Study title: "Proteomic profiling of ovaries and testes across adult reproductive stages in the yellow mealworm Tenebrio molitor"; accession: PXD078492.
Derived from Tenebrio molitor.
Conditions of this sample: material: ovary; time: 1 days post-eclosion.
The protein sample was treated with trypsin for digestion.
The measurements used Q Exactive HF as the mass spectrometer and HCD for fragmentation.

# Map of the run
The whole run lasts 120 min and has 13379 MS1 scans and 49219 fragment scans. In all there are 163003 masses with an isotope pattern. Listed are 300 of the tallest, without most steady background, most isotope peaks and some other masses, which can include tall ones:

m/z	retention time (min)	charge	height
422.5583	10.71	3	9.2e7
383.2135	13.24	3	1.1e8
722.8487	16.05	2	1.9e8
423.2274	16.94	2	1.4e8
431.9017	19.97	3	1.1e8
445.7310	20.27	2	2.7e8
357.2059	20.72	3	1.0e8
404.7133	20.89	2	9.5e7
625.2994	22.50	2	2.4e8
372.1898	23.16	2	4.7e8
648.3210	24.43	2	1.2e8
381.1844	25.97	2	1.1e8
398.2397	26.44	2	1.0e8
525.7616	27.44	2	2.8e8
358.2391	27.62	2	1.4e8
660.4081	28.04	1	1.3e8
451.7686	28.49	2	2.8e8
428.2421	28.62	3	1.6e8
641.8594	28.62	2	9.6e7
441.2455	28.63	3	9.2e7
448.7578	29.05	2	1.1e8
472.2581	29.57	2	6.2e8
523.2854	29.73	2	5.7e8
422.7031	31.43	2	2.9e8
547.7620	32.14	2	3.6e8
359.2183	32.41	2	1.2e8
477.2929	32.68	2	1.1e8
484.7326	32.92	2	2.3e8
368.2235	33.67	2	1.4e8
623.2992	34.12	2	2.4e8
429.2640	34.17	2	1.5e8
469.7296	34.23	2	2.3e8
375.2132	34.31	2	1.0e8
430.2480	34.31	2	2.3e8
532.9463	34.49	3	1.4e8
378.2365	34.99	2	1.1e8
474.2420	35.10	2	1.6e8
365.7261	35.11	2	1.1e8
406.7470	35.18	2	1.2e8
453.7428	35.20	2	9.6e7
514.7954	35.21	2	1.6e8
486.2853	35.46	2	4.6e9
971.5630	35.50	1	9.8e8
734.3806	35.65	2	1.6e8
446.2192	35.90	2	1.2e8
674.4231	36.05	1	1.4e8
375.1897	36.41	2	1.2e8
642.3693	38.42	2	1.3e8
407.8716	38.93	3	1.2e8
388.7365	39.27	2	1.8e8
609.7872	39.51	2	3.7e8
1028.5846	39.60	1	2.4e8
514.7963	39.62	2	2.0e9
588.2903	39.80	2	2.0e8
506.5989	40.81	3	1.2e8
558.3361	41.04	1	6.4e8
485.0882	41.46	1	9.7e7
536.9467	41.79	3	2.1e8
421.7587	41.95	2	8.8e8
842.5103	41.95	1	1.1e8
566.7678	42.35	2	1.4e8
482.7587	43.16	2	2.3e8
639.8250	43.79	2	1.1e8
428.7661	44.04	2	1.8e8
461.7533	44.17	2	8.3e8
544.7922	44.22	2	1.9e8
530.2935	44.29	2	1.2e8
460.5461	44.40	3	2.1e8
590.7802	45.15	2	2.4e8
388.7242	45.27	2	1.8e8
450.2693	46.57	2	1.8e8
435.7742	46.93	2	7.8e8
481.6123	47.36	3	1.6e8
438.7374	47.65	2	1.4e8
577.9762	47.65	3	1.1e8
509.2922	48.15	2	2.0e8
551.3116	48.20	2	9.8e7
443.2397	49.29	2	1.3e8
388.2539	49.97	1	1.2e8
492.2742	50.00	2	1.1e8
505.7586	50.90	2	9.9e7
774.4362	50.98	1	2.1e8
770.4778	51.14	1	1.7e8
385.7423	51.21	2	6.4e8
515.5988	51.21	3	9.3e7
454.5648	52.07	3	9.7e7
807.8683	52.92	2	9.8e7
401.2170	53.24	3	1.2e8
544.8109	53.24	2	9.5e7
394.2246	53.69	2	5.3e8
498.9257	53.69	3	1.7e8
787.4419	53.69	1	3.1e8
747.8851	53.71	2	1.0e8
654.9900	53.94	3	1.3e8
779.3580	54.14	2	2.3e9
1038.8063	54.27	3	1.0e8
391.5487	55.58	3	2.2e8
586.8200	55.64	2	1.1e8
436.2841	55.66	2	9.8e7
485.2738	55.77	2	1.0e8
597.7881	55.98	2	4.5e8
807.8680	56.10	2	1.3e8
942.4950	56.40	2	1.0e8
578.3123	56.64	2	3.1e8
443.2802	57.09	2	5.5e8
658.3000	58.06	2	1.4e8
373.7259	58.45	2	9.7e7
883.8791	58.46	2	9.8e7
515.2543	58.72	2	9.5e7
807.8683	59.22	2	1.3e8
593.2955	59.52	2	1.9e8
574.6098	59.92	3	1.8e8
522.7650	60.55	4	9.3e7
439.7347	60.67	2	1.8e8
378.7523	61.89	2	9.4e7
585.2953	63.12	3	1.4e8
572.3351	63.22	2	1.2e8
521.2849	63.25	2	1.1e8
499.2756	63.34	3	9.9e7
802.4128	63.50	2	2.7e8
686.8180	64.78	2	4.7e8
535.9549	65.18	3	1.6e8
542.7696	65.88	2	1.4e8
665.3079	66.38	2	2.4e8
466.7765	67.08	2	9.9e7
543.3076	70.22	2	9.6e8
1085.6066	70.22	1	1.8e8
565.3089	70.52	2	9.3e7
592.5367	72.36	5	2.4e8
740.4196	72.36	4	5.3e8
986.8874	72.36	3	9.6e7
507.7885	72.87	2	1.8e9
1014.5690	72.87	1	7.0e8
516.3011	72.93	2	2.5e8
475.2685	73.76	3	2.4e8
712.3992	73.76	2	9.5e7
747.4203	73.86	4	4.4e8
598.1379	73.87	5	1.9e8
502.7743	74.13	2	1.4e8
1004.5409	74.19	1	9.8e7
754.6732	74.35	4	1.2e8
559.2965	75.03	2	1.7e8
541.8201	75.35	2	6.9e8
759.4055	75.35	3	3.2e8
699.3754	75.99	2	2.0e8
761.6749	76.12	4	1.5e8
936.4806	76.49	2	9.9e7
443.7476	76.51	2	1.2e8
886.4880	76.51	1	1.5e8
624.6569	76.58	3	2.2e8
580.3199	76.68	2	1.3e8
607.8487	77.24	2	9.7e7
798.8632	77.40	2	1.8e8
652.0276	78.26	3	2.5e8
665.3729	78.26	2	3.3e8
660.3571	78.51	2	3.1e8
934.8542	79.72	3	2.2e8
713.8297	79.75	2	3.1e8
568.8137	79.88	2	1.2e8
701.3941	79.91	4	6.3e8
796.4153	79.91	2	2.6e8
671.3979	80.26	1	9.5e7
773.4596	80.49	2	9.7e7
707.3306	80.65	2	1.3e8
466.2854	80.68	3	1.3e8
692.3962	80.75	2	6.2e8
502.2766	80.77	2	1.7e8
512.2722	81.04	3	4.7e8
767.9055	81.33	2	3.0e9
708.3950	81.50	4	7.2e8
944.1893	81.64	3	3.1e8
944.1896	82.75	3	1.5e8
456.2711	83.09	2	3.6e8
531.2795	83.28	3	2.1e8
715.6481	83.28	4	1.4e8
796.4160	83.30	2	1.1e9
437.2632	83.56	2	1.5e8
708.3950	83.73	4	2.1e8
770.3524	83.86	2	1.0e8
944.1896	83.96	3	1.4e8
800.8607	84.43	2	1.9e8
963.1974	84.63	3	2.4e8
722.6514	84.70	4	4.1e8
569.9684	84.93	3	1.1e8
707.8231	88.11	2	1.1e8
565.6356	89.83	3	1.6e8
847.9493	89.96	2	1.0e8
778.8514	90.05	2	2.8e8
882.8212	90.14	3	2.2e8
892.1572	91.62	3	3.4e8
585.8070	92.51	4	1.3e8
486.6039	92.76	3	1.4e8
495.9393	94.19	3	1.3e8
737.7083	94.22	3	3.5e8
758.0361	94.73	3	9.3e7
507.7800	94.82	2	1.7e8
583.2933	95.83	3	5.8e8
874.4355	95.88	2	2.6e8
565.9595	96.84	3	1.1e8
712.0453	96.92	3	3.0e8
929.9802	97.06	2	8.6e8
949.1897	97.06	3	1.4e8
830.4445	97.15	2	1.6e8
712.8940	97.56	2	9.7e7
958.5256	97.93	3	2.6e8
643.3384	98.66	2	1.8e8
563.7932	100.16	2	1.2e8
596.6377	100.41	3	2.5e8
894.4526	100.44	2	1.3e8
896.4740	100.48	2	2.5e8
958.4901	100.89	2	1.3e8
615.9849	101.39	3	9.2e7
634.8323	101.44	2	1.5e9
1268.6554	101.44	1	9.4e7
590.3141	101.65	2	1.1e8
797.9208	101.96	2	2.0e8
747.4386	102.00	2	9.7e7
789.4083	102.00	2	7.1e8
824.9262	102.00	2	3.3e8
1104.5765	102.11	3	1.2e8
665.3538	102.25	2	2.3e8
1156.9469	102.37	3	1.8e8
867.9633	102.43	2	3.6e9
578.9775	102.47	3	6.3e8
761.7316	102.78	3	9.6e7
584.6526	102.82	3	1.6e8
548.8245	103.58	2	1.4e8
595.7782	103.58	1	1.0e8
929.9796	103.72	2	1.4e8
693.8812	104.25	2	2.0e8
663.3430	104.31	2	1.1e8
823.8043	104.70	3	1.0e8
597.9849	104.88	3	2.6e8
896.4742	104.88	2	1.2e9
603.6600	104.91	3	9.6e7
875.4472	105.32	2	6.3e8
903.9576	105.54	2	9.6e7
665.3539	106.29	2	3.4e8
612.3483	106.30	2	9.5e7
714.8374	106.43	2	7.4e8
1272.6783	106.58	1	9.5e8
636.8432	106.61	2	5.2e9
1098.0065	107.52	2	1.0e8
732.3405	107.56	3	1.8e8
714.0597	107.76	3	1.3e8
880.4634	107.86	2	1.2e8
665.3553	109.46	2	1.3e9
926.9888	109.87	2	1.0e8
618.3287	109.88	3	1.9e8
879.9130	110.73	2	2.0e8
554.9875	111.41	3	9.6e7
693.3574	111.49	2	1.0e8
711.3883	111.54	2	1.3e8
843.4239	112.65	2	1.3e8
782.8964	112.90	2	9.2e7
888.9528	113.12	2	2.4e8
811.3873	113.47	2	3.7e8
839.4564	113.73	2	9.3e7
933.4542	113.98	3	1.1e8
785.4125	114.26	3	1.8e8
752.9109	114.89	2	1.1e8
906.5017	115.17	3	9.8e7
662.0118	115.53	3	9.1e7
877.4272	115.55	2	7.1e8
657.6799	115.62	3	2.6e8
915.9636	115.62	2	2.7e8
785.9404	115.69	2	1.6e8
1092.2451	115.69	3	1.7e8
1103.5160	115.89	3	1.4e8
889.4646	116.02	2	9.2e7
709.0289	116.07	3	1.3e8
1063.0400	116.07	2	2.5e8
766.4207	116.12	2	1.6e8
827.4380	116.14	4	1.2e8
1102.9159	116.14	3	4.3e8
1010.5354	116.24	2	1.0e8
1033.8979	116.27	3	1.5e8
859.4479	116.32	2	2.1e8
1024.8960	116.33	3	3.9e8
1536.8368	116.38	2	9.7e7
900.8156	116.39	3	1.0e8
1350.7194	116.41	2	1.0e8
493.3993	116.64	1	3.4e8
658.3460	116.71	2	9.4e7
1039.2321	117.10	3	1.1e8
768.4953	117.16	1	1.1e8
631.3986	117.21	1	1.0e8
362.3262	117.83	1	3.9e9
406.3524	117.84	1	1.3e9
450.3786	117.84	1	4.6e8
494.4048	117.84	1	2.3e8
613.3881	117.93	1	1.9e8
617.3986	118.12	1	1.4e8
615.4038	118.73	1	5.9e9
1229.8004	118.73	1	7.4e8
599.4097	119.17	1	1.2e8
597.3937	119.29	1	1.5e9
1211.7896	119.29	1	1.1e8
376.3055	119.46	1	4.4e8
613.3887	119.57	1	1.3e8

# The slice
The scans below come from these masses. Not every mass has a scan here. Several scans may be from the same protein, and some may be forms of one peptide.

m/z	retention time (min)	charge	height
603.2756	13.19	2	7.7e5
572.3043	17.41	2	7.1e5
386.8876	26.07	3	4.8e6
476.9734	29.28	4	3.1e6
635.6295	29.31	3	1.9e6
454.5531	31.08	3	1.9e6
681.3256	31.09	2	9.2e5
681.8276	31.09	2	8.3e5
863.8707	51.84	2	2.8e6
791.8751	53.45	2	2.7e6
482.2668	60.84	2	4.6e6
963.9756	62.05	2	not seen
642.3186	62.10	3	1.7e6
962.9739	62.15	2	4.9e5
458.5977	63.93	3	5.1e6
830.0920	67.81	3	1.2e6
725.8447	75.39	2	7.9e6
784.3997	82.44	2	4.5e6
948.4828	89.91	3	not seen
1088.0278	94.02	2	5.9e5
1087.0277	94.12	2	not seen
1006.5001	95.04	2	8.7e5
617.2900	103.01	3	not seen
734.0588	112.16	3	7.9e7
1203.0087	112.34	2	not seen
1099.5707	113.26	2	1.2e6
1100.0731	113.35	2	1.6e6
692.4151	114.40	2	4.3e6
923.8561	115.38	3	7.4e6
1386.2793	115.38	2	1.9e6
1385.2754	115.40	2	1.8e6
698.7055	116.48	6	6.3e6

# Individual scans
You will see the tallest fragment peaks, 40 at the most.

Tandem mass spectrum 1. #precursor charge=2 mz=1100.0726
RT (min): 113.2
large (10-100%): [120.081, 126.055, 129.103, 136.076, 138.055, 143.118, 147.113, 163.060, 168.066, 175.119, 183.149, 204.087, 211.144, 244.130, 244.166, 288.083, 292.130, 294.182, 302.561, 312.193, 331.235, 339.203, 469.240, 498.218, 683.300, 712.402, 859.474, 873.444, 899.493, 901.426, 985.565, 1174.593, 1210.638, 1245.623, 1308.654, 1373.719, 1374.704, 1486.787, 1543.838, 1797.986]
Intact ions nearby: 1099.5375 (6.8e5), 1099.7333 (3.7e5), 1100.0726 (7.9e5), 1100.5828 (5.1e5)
Candidate peptides:
#1 DGDLPLTLYNSHEILADAIK as its M+1 isotope, probability 90%
Explained peaks:
| m/z | ion |
|---|---|
| 147.113 | y1+ +K |
| 331.235 | y3+ +AI |
| 1210.638 | y11+ |
| 1373.719 | y12+ +Y |
| 1486.787 | y13+ +L |
| 1797.986 | y16+ +PLT |
| 899.493 | y16++ |
| 288.083 | b3+ +DGD |
| 498.218 | b5+ +LP |
| 129.103 | y1-H2O+ |
| 294.182 | internal PLT-H2O |
| 312.193 | internal PLT |
| 136.076 | imm Y |

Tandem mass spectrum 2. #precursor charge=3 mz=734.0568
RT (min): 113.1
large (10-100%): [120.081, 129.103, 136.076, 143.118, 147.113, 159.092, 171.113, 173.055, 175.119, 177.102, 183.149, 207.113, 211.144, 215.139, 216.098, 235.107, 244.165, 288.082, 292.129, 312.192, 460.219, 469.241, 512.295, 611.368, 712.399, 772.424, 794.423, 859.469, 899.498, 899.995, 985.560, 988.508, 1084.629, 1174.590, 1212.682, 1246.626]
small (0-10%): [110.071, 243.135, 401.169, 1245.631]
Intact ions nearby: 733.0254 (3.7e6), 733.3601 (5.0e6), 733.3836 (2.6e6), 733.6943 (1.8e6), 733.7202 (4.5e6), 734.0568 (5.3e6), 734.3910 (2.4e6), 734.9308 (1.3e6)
Candidate peptides:
#1 AVLENEPSFQVGGFIVSHLR as its M+1 isotope, probability 90%
Explained peaks:
| m/z | ion |
|---|---|
| 175.119 | y1+ +R |
| 512.295 | y4+ +SHL |
| 611.368 | y5+ +V |
| 985.560 | y9+ |
| 1084.629 | y10+ +V |
| 1212.682 | y11+ +Q |
| 772.424 | y14++ +PSF |
| 171.113 | b2+ +AV |
| 143.118 | a2+ |
| 460.219 | internal PSFQ |
| 110.071 | imm H |
| 120.081 | imm F |

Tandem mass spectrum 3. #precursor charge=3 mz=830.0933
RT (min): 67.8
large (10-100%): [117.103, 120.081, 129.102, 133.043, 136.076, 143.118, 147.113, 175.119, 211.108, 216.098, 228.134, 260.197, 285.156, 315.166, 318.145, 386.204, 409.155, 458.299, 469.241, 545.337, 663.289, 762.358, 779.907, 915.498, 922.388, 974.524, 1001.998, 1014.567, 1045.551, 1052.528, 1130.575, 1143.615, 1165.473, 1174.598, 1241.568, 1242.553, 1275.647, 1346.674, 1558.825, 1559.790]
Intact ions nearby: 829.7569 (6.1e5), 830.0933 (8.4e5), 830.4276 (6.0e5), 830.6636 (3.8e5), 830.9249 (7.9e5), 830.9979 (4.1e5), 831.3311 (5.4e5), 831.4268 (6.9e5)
Candidate peptides:
#1 VQGVTDETVSAEKEVNQQSPTLK as its M+1 isotope, probability 99%
Explained peaks:
| m/z | ion |
|---|---|
| 147.113 | y1+ +K |
| 260.197 | y2+ +L |
| 458.299 | y4+ +PT |
| 545.337 | y5+ +S |
| 915.498 | y8+ +NQQ |
| 1014.567 | y9+ +V |
| 1143.615 | y10+ +E |
| 1558.825 | y14+ |
| 779.907 | y14++ |
| 1001.998 | y18++ |
| 1052.528 | y19++ +T |
| 1130.575 | y21++ +GV |
| 228.134 | b2+ +VQ |
| 285.156 | b3+ +G |
| 129.102 | y1-H2O+ |
| 211.108 | b2-NH3+ |
| 386.204 | internal QGVT |

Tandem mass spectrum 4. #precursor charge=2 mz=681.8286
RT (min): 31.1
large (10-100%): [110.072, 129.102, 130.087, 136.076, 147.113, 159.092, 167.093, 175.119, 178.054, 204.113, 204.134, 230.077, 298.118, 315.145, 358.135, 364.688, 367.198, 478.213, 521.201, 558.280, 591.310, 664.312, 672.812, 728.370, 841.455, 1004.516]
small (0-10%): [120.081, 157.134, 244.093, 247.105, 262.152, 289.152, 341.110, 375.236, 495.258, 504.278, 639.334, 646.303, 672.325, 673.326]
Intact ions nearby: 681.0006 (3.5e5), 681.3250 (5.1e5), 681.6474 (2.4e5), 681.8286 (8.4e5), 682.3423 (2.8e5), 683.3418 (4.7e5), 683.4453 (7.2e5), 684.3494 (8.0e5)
Candidate peptides:
#1 NDQYLHSEISR as its M+1 isotope, probability 99%
Explained peaks:
| m/z | ion |
|---|---|
| 175.119 | y1+ +R |
| 262.152 | y2+ +S |
| 375.236 | y3+ +I |
| 504.278 | y4+ +E |
| 591.310 | y5+ +S |
| 728.370 | y6+ +H |
| 364.688 | y6++ |
| 841.455 | y7+ +L |
| 1004.516 | y8+ +Y |
| 230.077 | b2+ +ND |
| 358.135 | b3+ +Q |
| 521.201 | b4+ +Y |
| 558.280 | y9-NH3++ |
| 341.110 | b3-NH3+ |
| 672.325 | parent-H2O++ |
| 672.812 | parent-NH3++ |
| 244.093 | internal DQ |
| 110.072 | imm H |
| 136.076 | imm Y |

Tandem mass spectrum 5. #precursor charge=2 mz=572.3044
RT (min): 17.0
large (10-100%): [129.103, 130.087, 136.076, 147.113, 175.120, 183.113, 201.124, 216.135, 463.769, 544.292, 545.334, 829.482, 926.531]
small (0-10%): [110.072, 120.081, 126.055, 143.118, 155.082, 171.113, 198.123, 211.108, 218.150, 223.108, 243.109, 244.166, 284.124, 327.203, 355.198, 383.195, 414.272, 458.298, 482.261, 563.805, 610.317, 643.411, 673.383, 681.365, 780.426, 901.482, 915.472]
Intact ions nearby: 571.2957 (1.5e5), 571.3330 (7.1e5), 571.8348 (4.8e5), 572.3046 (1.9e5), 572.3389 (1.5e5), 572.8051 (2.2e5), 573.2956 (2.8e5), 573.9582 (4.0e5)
Candidate peptides:
#1 EVNQQSPTLK, probability 95%
Explained peaks:
| m/z | ion |
|---|---|
| 147.113 | y1+ +K |
| 458.298 | y4+ +PTL |
| 545.334 | y5+ +S |
| 673.383 | y6+ +Q |
| 915.472 | y8+ +NQ |
| 129.103 | y1-H2O+ |
| 130.087 | y1-NH3+ |
| 211.108 | b2-H2O+ |
| 201.124 | a2+ |

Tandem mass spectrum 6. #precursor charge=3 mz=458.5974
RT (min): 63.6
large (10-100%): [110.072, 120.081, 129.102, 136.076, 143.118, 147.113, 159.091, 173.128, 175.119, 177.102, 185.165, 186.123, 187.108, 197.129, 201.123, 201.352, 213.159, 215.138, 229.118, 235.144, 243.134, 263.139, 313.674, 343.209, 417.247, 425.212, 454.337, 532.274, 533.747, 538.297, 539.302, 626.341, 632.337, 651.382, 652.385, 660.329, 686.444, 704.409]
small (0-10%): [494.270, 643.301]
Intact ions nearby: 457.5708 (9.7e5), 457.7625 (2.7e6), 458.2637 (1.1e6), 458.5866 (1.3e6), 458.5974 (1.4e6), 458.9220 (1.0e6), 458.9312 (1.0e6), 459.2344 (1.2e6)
Candidate peptides:
#1 ELLEGKPLYVGR, probability 90%
Explained peaks:
| m/z | ion |
|---|---|
| 175.119 | y1+ +R |
| 494.270 | y4+ +YVG |
| 704.409 | y6+ +PL |
| 243.134 | b2+ +EL |
| 215.138 | a2+ |
| 136.076 | imm Y |
Probably mixed in: KLVLMEQDLER (3+, m/z 458.59): y3+ 417.247, b4+ 454.337, y4+ 532.274, y5+ 660.329

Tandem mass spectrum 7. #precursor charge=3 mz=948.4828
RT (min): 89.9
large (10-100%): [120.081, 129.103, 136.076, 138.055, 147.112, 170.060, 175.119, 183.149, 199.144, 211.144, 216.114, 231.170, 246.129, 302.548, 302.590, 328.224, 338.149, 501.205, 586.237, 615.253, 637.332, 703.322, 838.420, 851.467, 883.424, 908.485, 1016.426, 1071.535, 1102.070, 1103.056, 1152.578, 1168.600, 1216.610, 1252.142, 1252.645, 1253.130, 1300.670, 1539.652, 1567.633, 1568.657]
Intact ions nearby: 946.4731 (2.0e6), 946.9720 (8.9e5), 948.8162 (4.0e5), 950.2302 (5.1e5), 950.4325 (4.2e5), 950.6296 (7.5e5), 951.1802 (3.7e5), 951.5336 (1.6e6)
Candidate peptides:
#1 [Carbamidomethyl]-WPAQTPVRPGAQGSANPYGTIPTTYR, probability 35%
#2 another sequence or form, probability 65%
Explained peaks:
| m/z | ion |
|---|---|
| 175.119 | y1+ +R |
| 637.332 | y5+ |
| 851.467 | y7+ +TI |
| 908.485 | y8+ +G |
| 1071.535 | y9+ +Y |
| 1168.600 | y10+ +P |
| 1102.070 | y21++ |
| 1216.610 | y23++ +QT |
| 1252.142 | y24++ +A |
| 1300.670 | y25++ +P |
| 838.420 | b16++ |
| 1152.578 | b22++ |
| 216.114 | a1+ |
| 183.149 | internal IP-CO |
| 211.144 | internal IP |
| 136.076 | imm Y |
| 1252.645 | y24++ 13C |

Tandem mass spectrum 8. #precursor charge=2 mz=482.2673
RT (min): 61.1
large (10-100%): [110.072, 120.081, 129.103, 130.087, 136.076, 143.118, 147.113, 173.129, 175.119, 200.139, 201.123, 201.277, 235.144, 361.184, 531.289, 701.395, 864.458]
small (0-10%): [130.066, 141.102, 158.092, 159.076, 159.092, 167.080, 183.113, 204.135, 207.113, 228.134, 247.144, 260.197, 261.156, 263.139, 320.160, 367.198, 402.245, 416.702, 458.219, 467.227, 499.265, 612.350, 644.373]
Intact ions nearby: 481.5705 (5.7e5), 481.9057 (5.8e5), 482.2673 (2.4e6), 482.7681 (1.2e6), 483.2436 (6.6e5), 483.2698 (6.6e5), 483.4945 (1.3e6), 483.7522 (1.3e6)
Candidate peptides:
#1 VYGIENLR, probability 99%
Explained peaks:
| m/z | ion |
|---|---|
| 175.119 | y1+ +R |
| 402.245 | y3+ +NL |
| 531.289 | y4+ +E |
| 644.373 | y5+ +I |
| 701.395 | y6+ +G |
| 864.458 | y7+ +Y |
| 263.139 | b2+ +VY |
| 320.160 | b3+ +G |
| 158.092 | y1-NH3+ |
| 235.144 | a2+ |
| 200.139 | internal NL-CO |
| 228.134 | internal NL |
| 136.076 | imm Y |

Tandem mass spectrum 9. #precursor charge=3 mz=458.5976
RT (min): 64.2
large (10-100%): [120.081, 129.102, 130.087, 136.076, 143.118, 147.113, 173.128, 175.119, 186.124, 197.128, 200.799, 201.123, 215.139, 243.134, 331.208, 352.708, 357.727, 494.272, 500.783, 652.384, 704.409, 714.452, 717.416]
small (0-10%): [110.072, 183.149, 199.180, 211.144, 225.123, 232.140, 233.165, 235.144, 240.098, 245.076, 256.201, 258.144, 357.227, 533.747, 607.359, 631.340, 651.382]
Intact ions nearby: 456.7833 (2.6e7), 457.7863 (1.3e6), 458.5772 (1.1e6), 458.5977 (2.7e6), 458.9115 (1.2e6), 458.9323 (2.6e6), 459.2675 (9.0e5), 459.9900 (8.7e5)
The same precursor as scan 6. The peaks in common include that scan's b2+, y1+, y4+ and y6+.
Candidate peptides:
#1 ELLEGKPLYVGR, probability 99%
Explained peaks:
| m/z | ion |
|---|---|
| 175.119 | y1+ +R |
| 232.140 | y2+ +G |
| 331.208 | y3+ +V |
| 494.272 | y4+ +Y |
| 607.359 | y5+ +L |
| 704.409 | y6+ +P |
| 352.708 | y6++ |
| 243.134 | b2+ +EL |
| 500.783 | y9-H2O++ |
| 225.123 | b2-H2O+ |
| 215.139 | a2+ |
| 136.076 | imm Y |

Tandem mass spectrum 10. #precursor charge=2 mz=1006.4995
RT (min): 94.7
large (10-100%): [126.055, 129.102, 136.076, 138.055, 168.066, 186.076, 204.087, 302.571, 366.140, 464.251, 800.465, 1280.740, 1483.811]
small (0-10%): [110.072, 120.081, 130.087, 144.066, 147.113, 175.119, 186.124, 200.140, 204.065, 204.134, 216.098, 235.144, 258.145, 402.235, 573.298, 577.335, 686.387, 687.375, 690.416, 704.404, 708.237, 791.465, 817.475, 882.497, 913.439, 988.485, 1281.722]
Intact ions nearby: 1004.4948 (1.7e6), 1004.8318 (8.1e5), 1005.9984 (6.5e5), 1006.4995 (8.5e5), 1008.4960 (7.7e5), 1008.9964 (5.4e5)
Candidate peptides: no reliable match

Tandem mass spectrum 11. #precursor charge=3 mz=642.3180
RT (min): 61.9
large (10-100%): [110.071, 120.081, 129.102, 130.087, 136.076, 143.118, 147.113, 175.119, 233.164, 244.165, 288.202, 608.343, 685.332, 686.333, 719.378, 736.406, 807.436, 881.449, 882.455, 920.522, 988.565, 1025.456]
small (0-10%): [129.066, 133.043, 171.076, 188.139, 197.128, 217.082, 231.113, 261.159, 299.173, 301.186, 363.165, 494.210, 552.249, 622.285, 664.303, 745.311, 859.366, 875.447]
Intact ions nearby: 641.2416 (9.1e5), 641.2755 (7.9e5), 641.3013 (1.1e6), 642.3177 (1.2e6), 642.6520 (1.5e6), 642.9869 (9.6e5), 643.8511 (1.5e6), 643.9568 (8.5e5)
Candidate peptides:
#1 QFKQDDNELAQTNFVK, probability 90%
Explained peaks:
| m/z | ion |
|---|---|
| 147.113 | y1+ +K |
| 197.128 | y3++ +FV |
| 608.343 | y5+ +TN |
| 736.406 | y6+ +Q |
| 807.436 | y7+ +A |
| 920.522 | y8+ +L |
| 129.102 | y1-H2O+ |
| 130.087 | y1-NH3+ |
| 719.378 | y6-NH3+ |
| 745.311 | b6-NH3+ |
| 859.366 | b7-NH3+ |
| 494.210 | b8-H2O++ |
| 363.165 | internal TNF |
| 120.081 | imm F |

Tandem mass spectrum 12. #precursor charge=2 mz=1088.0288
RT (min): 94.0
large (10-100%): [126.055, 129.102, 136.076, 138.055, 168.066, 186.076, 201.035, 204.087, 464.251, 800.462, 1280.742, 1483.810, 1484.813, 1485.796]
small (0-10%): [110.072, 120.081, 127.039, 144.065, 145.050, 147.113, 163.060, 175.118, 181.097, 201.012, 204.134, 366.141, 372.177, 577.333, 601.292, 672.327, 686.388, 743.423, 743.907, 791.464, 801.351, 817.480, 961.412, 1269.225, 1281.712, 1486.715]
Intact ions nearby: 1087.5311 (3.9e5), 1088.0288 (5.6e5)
Candidate peptides: no reliable match

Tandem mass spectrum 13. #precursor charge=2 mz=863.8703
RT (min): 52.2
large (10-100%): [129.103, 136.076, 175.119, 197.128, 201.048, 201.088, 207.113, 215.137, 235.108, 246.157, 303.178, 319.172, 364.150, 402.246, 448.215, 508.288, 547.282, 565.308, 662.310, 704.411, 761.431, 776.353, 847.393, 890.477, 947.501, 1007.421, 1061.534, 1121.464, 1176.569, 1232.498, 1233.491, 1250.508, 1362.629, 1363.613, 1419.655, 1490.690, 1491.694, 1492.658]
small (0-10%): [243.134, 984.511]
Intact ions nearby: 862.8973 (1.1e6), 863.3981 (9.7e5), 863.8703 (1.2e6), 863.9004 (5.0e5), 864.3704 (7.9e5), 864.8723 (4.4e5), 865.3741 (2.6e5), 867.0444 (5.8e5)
Candidate peptides:
#1 YAEIENC[Carbamidomethyl]ANDVEGSR, probability 99%
Explained peaks:
| m/z | ion |
|---|---|
| 175.119 | y1+ +R |
| 319.172 | y3+ +GS |
| 448.215 | y4+ +E |
| 547.282 | y5+ +V |
| 662.310 | y6+ +D |
| 776.353 | y7+ +N |
| 847.393 | y8+ +A |
| 1007.421 | y9+ +C[Carbamidomethyl] |
| 1121.464 | y10+ +N |
| 1250.508 | y11+ +E |
| 235.108 | b2+ +YA |
| 364.150 | b3+ +E |
| 1232.498 | y11-H2O+ |
| 1233.491 | y11-NH3+ |
| 207.113 | a2+ |
| 201.088 | internal AE |
| 215.137 | internal EI-CO |
| 243.134 | internal EI |
| 136.076 | imm Y |

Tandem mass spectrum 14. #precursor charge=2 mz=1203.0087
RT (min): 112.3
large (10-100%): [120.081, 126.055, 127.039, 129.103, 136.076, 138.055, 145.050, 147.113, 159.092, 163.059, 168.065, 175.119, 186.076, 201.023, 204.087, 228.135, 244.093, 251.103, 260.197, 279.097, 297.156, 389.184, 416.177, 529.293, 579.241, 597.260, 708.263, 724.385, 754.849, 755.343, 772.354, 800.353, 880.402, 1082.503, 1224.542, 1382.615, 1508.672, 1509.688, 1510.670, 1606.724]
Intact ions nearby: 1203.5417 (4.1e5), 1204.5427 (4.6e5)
Candidate peptides:
#1 DYDQWADQGNEGWDYN[Deamidated]SVLK as its M+1 isotope, probability 45%
#2 another sequence or form, probability 55%
Explained peaks:
| m/z | ion |
|---|---|
| 147.113 | y1+ +K |
| 260.197 | y2+ +L |
| 724.385 | y6+ |
| 1082.503 | y9+ +GWD |
| 1382.615 | y12+ +GNE |
| 1510.670 | y13+ +Q |
| 279.097 | b2+ +DY |
| 708.263 | b5+ +DQW |
| 129.103 | y1-H2O+ |
| 251.103 | a2+ |
| 136.076 | imm Y |
| 159.092 | imm W |

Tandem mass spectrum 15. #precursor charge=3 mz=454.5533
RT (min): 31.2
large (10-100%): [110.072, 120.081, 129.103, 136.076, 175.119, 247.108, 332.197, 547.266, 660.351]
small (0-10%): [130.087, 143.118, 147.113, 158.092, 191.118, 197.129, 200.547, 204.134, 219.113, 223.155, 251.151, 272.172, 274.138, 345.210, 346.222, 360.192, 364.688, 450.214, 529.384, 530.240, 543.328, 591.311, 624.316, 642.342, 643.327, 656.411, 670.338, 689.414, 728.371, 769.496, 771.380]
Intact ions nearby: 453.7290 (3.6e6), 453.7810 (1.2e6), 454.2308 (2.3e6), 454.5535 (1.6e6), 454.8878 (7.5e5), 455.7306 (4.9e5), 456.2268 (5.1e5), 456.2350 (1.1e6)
Candidate peptides:
#1 NDQYLHSEISR, probability 90%
Explained peaks:
| m/z | ion |
|---|---|
| 175.119 | y1+ +R |
| 591.311 | y5+ |
| 728.371 | y6+ +H |
| 364.688 | y6++ |
| 158.092 | y1-NH3+ |
| 110.072 | imm H |
| 136.076 | imm Y |

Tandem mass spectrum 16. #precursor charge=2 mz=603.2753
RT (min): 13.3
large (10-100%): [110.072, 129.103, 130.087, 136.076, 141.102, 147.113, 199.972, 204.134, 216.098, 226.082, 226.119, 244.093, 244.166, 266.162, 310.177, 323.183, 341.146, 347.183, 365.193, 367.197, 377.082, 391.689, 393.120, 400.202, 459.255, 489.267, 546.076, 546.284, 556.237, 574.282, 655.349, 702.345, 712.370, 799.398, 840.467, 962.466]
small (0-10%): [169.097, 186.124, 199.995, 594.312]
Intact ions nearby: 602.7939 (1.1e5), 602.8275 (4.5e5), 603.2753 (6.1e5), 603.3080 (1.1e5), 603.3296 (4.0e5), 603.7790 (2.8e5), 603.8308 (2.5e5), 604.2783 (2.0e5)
Candidate peptides:
#1 ENYPQDQSPK, probability 99%
Explained peaks:
| m/z | ion |
|---|---|
| 147.113 | y1+ +K |
| 244.166 | y2+ +P |
| 459.255 | y4+ +QS |
| 574.282 | y5+ +D |
| 702.345 | y6+ +Q |
| 799.398 | y7+ +P |
| 400.202 | y7++ |
| 962.466 | y8+ +Y |
| 244.093 | b2+ +EN |
| 129.103 | y1-H2O+ |
| 130.087 | y1-NH3+ |
| 391.689 | y7-NH3++ |
| 226.082 | b2-H2O+ |
| 216.098 | a2+ |
| 226.119 | internal PQ |
| 341.146 | internal PQD |
| 556.237 | internal PQDQS |
| 136.076 | imm Y |

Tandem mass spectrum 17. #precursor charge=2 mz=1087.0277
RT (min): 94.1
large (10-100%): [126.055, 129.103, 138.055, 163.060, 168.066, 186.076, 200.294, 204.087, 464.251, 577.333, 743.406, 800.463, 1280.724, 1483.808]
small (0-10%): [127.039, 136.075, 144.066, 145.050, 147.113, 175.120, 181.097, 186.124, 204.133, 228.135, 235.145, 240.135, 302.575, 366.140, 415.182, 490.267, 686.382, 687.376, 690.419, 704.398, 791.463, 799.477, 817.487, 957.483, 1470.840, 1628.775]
Candidate peptides:
#1 YVN[Glycan:HexNAc2Hex3]LTLLPYGK, probability 90%
Explained peaks:
| m/z | ion |
|---|---|
| 147.113 | y1+ +K |
| 204.133 | y2+ +G |
| 464.251 | y4+ +PY |
| 577.333 | y5+ +L |
| 690.419 | y6+ +L |
| 791.463 | y7+ +T |
| 490.267 | b4+ |
| 704.398 | b6+ +TL |
| 817.487 | b7+ +L |
| 129.103 | y1-H2O+ |
| 186.124 | y2-H2O+ |
| 686.382 | b6-H2O+ |
| 687.376 | b6-NH3+ |
| 799.477 | b7-H2O+ |
| 800.463 | b7-NH3+ |
| 235.145 | a2+ |
| 138.055 | HexNAc fragment |
| 144.066 | HexNAc fragment |
| 168.066 | HexNAc-2H2O |
| 186.076 | HexNAc-H2O |
| 204.087 | HexNAc |
| 366.140 | HexHexNAc |
| 1280.724 | Y0+ |
| 1483.808 | Y1+ |
| 228.135 | internal NL |
| 136.075 | imm Y |

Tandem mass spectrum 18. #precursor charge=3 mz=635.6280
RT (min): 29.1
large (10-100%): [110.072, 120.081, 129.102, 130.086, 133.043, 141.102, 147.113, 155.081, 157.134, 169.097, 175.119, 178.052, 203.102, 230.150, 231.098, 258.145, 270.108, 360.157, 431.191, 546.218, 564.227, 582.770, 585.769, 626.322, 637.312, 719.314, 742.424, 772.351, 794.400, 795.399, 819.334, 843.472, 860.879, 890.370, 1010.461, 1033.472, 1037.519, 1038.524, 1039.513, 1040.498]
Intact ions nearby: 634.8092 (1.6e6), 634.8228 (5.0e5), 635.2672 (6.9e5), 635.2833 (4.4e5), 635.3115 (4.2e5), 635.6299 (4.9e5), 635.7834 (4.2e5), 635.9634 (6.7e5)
Candidate peptides:
#1 ALC[Carbamidomethyl]QYVHGEKPAEC[Carbamidomethyl]SR, probability 90%
Explained peaks:
| m/z | ion |
|---|---|
| 175.119 | y1+ +R |
| 719.314 | y6+ |
| 360.157 | y6++ |
| 1033.472 | y9+ +GEK |
| 585.769 | y10++ +H |
| 860.879 | y14++ |
| 772.351 | y13-NH3++ |
| 157.134 | a2+ |
| 110.072 | imm H |
| 133.043 | imm C(cam) |

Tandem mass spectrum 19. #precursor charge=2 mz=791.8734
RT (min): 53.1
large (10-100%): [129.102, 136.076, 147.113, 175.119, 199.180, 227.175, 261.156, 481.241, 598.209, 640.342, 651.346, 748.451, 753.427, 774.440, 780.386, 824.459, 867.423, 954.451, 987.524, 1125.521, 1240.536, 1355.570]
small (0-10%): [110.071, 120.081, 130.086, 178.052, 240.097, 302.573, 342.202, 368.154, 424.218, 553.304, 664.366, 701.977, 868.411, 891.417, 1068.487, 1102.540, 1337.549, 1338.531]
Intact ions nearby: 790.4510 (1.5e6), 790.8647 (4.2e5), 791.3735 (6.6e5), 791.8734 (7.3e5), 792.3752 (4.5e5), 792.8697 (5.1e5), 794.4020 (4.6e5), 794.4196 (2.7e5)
Candidate peptides:
#1 LIDDGNSSEGLGYNK as its M+1 isotope, probability 99%
Explained peaks:
| m/z | ion |
|---|---|
| 147.113 | y1+ +K |
| 261.156 | y2+ +N |
| 424.218 | y3+ +Y |
| 481.241 | y4+ +G |
| 651.346 | y6+ +GL |
| 780.386 | y7+ +E |
| 867.423 | y8+ +S |
| 954.451 | y9+ +S |
| 1068.487 | y10+ +N |
| 1125.521 | y11+ +G |
| 1240.536 | y12+ +D |
| 1355.570 | y13+ +D |
| 227.175 | b2+ +LI |
| 342.202 | b3+ +D |
| 129.102 | y1-H2O+ |
| 130.086 | y1-NH3+ |
| 1337.549 | y13-H2O+ |
| 1338.531 | y13-NH3+ |
| 199.180 | a2+ |
| 136.076 | imm Y |

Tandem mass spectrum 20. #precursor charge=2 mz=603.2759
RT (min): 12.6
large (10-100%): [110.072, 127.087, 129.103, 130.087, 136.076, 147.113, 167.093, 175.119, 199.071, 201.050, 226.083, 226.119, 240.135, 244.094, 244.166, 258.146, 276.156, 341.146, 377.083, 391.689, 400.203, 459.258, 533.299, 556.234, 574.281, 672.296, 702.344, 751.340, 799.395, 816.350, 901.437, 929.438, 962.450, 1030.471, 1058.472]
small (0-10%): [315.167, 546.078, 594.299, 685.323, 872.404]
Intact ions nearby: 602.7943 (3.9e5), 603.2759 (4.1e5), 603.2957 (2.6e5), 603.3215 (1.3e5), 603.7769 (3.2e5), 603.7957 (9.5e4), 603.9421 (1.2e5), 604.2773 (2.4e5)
The same precursor as scan 16. Recurring here: scan 16's y1+, y2+, y4+, y5+, y6+, y7+, y7++ and y8+.
Candidate peptides:
#1 ENYPQDQSPK, probability 99%
Explained peaks:
| m/z | ion |
|---|---|
| 147.113 | y1+ +K |
| 244.166 | y2+ +P |
| 459.258 | y4+ +QS |
| 574.281 | y5+ +D |
| 702.344 | y6+ +Q |
| 799.395 | y7+ +P |
| 400.203 | y7++ |
| 962.450 | y8+ +Y |
| 244.094 | b2+ +EN |
| 129.103 | y1-H2O+ |
| 130.087 | y1-NH3+ |
| 685.323 | y6-NH3+ |
| 391.689 | y7-NH3++ |
| 226.083 | b2-H2O+ |
| 226.119 | internal PQ |
| 341.146 | internal PQD |
| 556.234 | internal PQDQS |
| 136.076 | imm Y |

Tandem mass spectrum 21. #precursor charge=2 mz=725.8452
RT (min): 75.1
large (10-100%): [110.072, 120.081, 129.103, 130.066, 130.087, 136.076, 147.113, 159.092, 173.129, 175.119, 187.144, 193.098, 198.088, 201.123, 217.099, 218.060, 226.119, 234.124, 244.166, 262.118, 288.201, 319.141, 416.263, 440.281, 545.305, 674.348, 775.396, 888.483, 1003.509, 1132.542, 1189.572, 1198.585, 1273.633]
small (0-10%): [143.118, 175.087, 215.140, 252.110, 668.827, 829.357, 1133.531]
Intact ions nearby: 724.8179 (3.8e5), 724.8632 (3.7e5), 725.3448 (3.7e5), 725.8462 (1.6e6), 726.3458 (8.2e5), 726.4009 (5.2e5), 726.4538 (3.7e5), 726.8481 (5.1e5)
Candidate peptides:
#1 NFGEDLTEEQLR, probability 99%
Explained peaks:
| m/z | ion |
|---|---|
| 175.119 | y1+ +R |
| 288.201 | y2+ +L |
| 416.263 | y3+ +Q |
| 545.305 | y4+ +E |
| 674.348 | y5+ +E |
| 775.396 | y6+ +T |
| 888.483 | y7+ +L |
| 1003.509 | y8+ +D |
| 1132.542 | y9+ +E |
| 1189.572 | y10+ +G |
| 668.827 | y11++ +F |
| 262.118 | b2+ +NF |
| 319.141 | b3+ +G |
| 234.124 | a2+ |
| 187.144 | internal LT-CO |
| 215.140 | internal LT |
| 120.081 | imm F |

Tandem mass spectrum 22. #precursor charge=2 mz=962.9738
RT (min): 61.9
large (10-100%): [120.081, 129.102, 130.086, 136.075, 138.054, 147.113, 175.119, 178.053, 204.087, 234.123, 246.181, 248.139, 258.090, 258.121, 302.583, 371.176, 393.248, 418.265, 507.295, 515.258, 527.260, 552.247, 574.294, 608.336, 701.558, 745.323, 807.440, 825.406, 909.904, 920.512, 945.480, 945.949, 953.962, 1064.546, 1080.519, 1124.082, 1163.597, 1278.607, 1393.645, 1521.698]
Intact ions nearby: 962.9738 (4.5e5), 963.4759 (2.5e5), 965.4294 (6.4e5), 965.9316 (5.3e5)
Same neutral mass as scan 11, in a different charge state and at about the same time. Recurring here: that scan's y1+, y5+, y7+ and y8+.
Candidate peptides:
#1 QFKQDDNELAQTNFVK, probability 99%
Explained peaks:
| m/z | ion |
|---|---|
| 147.113 | y1+ +K |
| 246.181 | y2+ +V |
| 393.248 | y3+ +F |
| 507.295 | y4+ +N |
| 608.336 | y5+ +T |
| 807.440 | y7+ +AQ |
| 920.512 | y8+ +L |
| 1163.597 | y10+ +NE |
| 1278.607 | y11+ +D |
| 1393.645 | y12+ +D |
| 1521.698 | y13+ +Q |
| 825.406 | y14++ +K |
| 129.102 | y1-H2O+ |
| 130.086 | y1-NH3+ |
| 258.121 | b2-H2O+ |
| 515.258 | b4-NH3+ |
| 745.323 | b6-NH3+ |
| 248.139 | a2+ |
| 953.962 | parent-H2O++ |
| 120.081 | imm F |

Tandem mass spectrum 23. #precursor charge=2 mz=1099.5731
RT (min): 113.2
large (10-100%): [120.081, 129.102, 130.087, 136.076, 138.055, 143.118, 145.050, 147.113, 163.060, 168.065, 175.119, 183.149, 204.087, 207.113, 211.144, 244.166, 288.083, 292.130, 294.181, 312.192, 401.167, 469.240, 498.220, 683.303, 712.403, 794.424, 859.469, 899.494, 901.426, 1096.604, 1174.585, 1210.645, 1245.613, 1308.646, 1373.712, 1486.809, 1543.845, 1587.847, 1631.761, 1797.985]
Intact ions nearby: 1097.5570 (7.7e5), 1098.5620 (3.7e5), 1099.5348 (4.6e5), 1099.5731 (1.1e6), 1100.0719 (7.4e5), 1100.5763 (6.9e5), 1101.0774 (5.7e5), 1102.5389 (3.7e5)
Candidate peptides:
#1 DGDLPLTLYNSHEILADAIK, probability 90%
Explained peaks:
| m/z | ion |
|---|---|
| 147.113 | y1+ +K |
| 1096.604 | y10+ |
| 1210.645 | y11+ +N |
| 1373.712 | y12+ +Y |
| 1486.809 | y13+ +L |
| 1587.847 | y14+ +T |
| 794.424 | y14++ |
| 1797.985 | y16+ +PL |
| 899.494 | y16++ |
| 288.083 | b3+ +DGD |
| 401.167 | b4+ +L |
| 498.220 | b5+ +P |
| 129.102 | y1-H2O+ |
| 130.087 | y1-NH3+ |
| 1308.646 | b12-H2O+ |
| 183.149 | internal LP-CO |
| 211.144 | internal LP |
| 294.181 | internal PLT-H2O |
| 312.192 | internal PLT |
| 136.076 | imm Y |
Probably mixed in: AYGFDGLDLAWEFPENKPK (2+, m/z 1099.03): y2+ 244.166, b3+ 292.130, y6+ 712.403, y7+ 859.469, y9+ 1174.585

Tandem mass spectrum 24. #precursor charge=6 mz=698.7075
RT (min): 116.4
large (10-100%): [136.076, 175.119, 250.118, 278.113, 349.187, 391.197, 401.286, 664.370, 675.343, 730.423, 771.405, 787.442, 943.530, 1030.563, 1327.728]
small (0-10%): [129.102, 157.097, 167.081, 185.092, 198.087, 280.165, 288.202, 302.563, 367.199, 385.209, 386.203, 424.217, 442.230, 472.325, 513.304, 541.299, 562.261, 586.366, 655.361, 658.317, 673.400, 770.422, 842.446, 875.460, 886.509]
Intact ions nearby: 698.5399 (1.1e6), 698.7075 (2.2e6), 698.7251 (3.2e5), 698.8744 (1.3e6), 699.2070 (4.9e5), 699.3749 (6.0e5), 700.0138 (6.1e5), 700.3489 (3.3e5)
Candidate peptides: unassigned

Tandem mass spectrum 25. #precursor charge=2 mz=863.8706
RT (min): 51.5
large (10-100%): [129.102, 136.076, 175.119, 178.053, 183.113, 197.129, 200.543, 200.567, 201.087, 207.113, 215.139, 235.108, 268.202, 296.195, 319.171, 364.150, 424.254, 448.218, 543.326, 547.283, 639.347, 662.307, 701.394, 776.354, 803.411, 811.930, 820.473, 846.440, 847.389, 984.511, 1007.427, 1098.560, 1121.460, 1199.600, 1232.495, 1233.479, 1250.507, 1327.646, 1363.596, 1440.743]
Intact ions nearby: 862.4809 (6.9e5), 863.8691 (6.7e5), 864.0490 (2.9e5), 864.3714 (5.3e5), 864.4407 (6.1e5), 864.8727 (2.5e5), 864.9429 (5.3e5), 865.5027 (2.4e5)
Same precursor as scan 13. The peaks in common include scan 13's y4+, y5+, y6+, y7+, y8+, y9+, y10+ and y11+.
Candidate peptides:
#1 YAEIENC[Carbamidomethyl]ANDVEGSR, probability 99%
Explained peaks:
| m/z | ion |
|---|---|
| 175.119 | y1+ +R |
| 319.171 | y3+ +GS |
| 448.218 | y4+ +E |
| 547.283 | y5+ +V |
| 662.307 | y6+ +D |
| 776.354 | y7+ +N |
| 847.389 | y8+ +A |
| 1007.427 | y9+ +C[Carbamidomethyl] |
| 1121.460 | y10+ +N |
| 1250.507 | y11+ +E |
| 1363.596 | y12+ +I |
| 235.108 | b2+ +YA |
| 364.150 | b3+ +E |
| 1232.495 | y11-H2O+ |
| 1233.479 | y11-NH3+ |
| 207.113 | a2+ |
| 201.087 | internal AE |
| 136.076 | imm Y |

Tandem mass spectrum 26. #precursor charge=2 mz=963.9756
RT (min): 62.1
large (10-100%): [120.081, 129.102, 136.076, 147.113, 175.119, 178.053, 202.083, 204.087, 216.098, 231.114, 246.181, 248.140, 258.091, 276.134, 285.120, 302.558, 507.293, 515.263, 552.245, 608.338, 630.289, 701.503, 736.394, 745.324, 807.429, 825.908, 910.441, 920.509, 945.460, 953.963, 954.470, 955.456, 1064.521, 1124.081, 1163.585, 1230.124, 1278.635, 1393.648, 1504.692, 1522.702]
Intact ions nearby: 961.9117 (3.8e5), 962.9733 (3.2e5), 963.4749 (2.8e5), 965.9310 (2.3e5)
Candidate peptides:
#1 QFKQDDNELAQTNFVK as its M+2 isotope, probability 95%
Explained peaks:
| m/z | ion |
|---|---|
| 147.113 | y1+ +K |
| 246.181 | y2+ +V |
| 507.293 | y4+ +NF |
| 608.338 | y5+ +T |
| 736.394 | y6+ +Q |
| 807.429 | y7+ +A |
| 920.509 | y8+ +L |
| 1163.585 | y10+ +NE |
| 1278.635 | y11+ +D |
| 1393.648 | y12+ +D |
| 276.134 | b2+ +QF |
| 129.102 | y1-H2O+ |
| 1504.692 | y13-NH3+ |
| 515.263 | b4-NH3+ |
| 630.289 | b5-NH3+ |
| 745.324 | b6-NH3+ |
| 248.140 | a2+ |
| 953.963 | parent-H2O++ |
| 954.470 | parent-NH3++ |
| 216.098 | internal TN |
| 120.081 | imm F |

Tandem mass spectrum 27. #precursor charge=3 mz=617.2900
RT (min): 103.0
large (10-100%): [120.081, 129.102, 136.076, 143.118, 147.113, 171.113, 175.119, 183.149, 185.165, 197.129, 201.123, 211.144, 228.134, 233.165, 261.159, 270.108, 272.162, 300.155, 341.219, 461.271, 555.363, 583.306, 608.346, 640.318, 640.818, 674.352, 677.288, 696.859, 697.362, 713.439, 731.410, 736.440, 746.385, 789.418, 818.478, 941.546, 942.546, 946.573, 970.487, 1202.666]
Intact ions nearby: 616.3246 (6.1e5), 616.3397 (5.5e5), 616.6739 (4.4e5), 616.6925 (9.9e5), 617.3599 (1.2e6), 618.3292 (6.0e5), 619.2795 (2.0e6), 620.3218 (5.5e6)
Candidate peptides: none found

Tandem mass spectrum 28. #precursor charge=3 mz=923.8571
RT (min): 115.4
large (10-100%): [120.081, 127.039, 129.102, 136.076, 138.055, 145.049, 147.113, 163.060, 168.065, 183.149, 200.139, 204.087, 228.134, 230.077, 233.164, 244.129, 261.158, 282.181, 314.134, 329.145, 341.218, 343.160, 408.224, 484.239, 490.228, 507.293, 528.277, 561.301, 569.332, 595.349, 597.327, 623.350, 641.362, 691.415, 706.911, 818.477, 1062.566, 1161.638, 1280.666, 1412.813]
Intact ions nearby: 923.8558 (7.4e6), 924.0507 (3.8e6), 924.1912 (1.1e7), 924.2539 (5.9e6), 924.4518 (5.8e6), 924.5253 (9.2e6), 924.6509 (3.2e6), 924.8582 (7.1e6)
Candidate peptides:
#1 FLNDVGVQTAALKPPLTSVPTIVFNK, probability 90%
Explained peaks:
| m/z | ion |
|---|---|
| 147.113 | y1+ +K |
| 408.224 | y3+ +FN |
| 507.293 | y4+ +V |
| 818.477 | y7+ +PTI |
| 1412.813 | y13+ |
| 706.911 | y13++ |
| 261.158 | b2+ +FL |
| 490.228 | b4+ +ND |
| 129.102 | y1-H2O+ |
| 244.129 | y2-NH3+ |
| 233.164 | a2+ |
| 329.145 | internal NDV |
| 343.160 | internal LND |
| 595.349 | internal PPLTSV |
| 120.081 | imm F |

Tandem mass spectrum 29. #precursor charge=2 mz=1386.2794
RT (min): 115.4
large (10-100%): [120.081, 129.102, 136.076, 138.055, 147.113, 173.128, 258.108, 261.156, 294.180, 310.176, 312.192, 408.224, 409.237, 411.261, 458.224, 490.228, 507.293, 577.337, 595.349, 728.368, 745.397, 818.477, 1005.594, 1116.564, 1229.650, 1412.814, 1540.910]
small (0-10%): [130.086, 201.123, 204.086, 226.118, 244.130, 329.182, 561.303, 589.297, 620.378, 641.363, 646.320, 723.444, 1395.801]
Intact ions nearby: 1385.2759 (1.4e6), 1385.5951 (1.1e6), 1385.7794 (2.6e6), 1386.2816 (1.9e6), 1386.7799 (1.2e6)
Candidate peptides:
#1 FLNDVGVQTAALKPPLTSVPTIVFNK as its M+2 isotope, probability 99%
Explained peaks:
| m/z | ion |
|---|---|
| 147.113 | y1+ +K |
| 408.224 | y3+ +FN |
| 507.293 | y4+ +V |
| 620.378 | y5+ +I |
| 818.477 | y7+ +PT |
| 1412.814 | y13+ |
| 1540.910 | y14+ +K |
| 261.156 | b2+ +FL |
| 490.228 | b4+ +ND |
| 589.297 | b5+ +V |
| 646.320 | b6+ +G |
| 1116.564 | b11+ |
| 1229.650 | b12+ +L |
| 129.102 | y1-H2O+ |
| 130.086 | y1-NH3+ |
| 244.130 | y2-NH3+ |
| 728.368 | b7-NH3+ |
| 561.303 | a5+ |
| 294.180 | internal PLT-H2O |
| 312.192 | internal PLT |
| 329.182 | internal VQT |
| 411.261 | internal VPTI |
| 120.081 | imm F |

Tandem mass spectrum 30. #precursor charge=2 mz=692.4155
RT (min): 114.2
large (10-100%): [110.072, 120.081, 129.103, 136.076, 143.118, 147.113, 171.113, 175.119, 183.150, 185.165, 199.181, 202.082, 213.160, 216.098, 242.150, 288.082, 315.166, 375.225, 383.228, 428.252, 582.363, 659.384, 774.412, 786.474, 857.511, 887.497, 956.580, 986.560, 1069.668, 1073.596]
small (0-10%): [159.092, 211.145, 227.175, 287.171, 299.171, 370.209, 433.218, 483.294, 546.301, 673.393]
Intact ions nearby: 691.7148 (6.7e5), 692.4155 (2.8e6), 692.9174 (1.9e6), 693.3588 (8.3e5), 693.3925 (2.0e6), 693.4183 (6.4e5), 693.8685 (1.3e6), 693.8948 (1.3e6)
Candidate peptides:
#1 SNLIVALNALVEK, probability 99%
Explained peaks:
| m/z | ion |
|---|---|
| 147.113 | y1+ +K |
| 375.225 | y3+ +VE |
| 673.393 | y6+ +NAL |
| 786.474 | y7+ +L |
| 857.511 | y8+ +A |
| 956.580 | y9+ +V |
| 1069.668 | y10+ +I |
| 202.082 | b2+ +SN |
| 315.166 | b3+ +L |
| 428.252 | b4+ +I |
| 129.103 | y1-H2O+ |
| 287.171 | a3+ |
| 143.118 | internal VA-CO |
| 171.113 | internal VA |
| 185.165 | internal IV-CO |
| 199.181 | internal LI-CO |
| 213.160 | internal IV |
| 227.175 | internal LI |
| 299.171 | internal ALN |
| 370.209 | internal ALNA |

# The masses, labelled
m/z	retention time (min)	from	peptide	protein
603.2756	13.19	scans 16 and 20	ENYPQDQSPK	Glucose-methanol-choline oxidoreductase N-terminal domain-containing protein (A0A8J6HCG2)
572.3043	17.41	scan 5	EVNQQSPTLK	Glucose-methanol-choline oxidoreductase N-terminal domain-containing protein (A0A8J6HCG2)
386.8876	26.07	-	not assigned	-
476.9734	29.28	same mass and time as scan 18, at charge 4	ALC[Carbamidomethyl]QYVHGEKPAEC[Carbamidomethyl]SR	Gamma-interferon-inducible lysosomal thiol reductase (A0A8J6HD34)
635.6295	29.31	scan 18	ALC[Carbamidomethyl]QYVHGEKPAEC[Carbamidomethyl]SR	Gamma-interferon-inducible lysosomal thiol reductase (A0A8J6HD34)
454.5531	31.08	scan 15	NDQYLHSEISR	Glucose-methanol-choline oxidoreductase N-terminal domain-containing protein (A0A8J6HCG2)
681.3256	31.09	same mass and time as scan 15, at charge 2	NDQYLHSEISR	Glucose-methanol-choline oxidoreductase N-terminal domain-containing protein (A0A8J6HCG2)
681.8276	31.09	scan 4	NDQYLHSEISR as its M+1 isotope	Glucose-methanol-choline oxidoreductase N-terminal domain-containing protein (A0A8J6HCG2)
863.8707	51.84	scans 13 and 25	YAEIENC[Carbamidomethyl]ANDVEGSR	Gamma-interferon-inducible lysosomal thiol reductase (A0A8J6HD34)
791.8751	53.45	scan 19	LIDDGNSSEGLGYNK as its M+1 isotope	Gamma-interferon-inducible lysosomal thiol reductase (A0A8J6HD34)
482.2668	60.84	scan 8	VYGIENLR	Glucose-methanol-choline oxidoreductase N-terminal domain-containing protein (A0A8J6HCG2)
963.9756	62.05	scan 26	QFKQDDNELAQTNFVK as its M+2 isotope	Gamma-interferon-inducible lysosomal thiol reductase (A0A8J6HD34)
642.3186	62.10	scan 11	QFKQDDNELAQTNFVK	Gamma-interferon-inducible lysosomal thiol reductase (A0A8J6HD34)
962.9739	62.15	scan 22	QFKQDDNELAQTNFVK	Gamma-interferon-inducible lysosomal thiol reductase (A0A8J6HD34)
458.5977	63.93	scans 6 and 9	ELLEGKPLYVGR	Polyadenylate-binding protein (A0A8J6LES5)
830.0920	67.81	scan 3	VQGVTDETVSAEKEVNQQSPTLK as its M+1 isotope	Glucose-methanol-choline oxidoreductase N-terminal domain-containing protein (A0A8J6HCG2)
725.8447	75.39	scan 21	NFGEDLTEEQLR	Polyadenylate-binding protein (A0A8J6LES5)
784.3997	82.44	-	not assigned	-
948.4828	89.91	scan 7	[Carbamidomethyl]-WPAQTPVRPGAQGSANPYGTIPTTYR (only a guess)	Polyadenylate-binding protein (A0A8J6LES5), if the peptide is right
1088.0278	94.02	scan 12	not assigned	-
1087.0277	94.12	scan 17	YVN[Glycan:HexNAc2Hex3]LTLLPYGK	Gamma-interferon-inducible lysosomal thiol reductase (A0A8J6HD34)
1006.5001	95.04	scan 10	not assigned	-
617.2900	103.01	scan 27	not assigned	-
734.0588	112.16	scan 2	AVLENEPSFQVGGFIVSHLR as its M+1 isotope	Apolipophorin (A0A8J6LD42)
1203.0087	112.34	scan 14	DYDQWADQGNEGWDYN[Deamidated]SVLK as its M+1 isotope (only a guess)	Glucose-methanol-choline oxidoreductase N-terminal domain-containing protein (A0A8J6HCG2), if the peptide is right
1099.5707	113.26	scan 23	DGDLPLTLYNSHEILADAIK	Glucose-methanol-choline oxidoreductase N-terminal domain-containing protein (A0A8J6HCG2)
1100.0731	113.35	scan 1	DGDLPLTLYNSHEILADAIK as its M+1 isotope	Glucose-methanol-choline oxidoreductase N-terminal domain-containing protein (A0A8J6HCG2)
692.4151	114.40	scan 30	SNLIVALNALVEK	Glucose-methanol-choline oxidoreductase N-terminal domain-containing protein (A0A8J6HCG2)
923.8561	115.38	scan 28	FLNDVGVQTAALKPPLTSVPTIVFNK	Gamma-interferon-inducible lysosomal thiol reductase (A0A8J6HD34)
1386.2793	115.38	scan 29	FLNDVGVQTAALKPPLTSVPTIVFNK as its M+2 isotope	Gamma-interferon-inducible lysosomal thiol reductase (A0A8J6HD34)
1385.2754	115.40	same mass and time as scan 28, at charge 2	FLNDVGVQTAALKPPLTSVPTIVFNK	Gamma-interferon-inducible lysosomal thiol reductase (A0A8J6HD34)
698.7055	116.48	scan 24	not assigned	-

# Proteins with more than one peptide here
- Scans 1, 3, 4, 5, 8, 15, 16, 20, 23 and 30: 7 peptides of Glucose-methanol-choline oxidoreductase N-terminal domain-containing protein (GEV33_010676, A0A8J6HCG2). These scans cover residues 1292-1301, 1449-1468, 1514-1526, 1668-1701 and 1820-1827 of its 1868 residues. Scan 14 may belong here too.
- Scans 6, 9 and 21: 2 peptides of Polyadenylate-binding protein (GEV33_006060, A0A8J6LES5). These scans cover residues 198-209 and 256-267 of its 625 residues. Scan 7 may belong here too.
- Scans 11, 13, 17, 18, 19, 22, 25, 26, 28 and 29: 6 peptides of Gamma-interferon-inducible lysosomal thiol reductase (GEV33_010545, A0A8J6HD34). These scans cover residues 181-191, 256-270 and 306-378 of its 401 residues.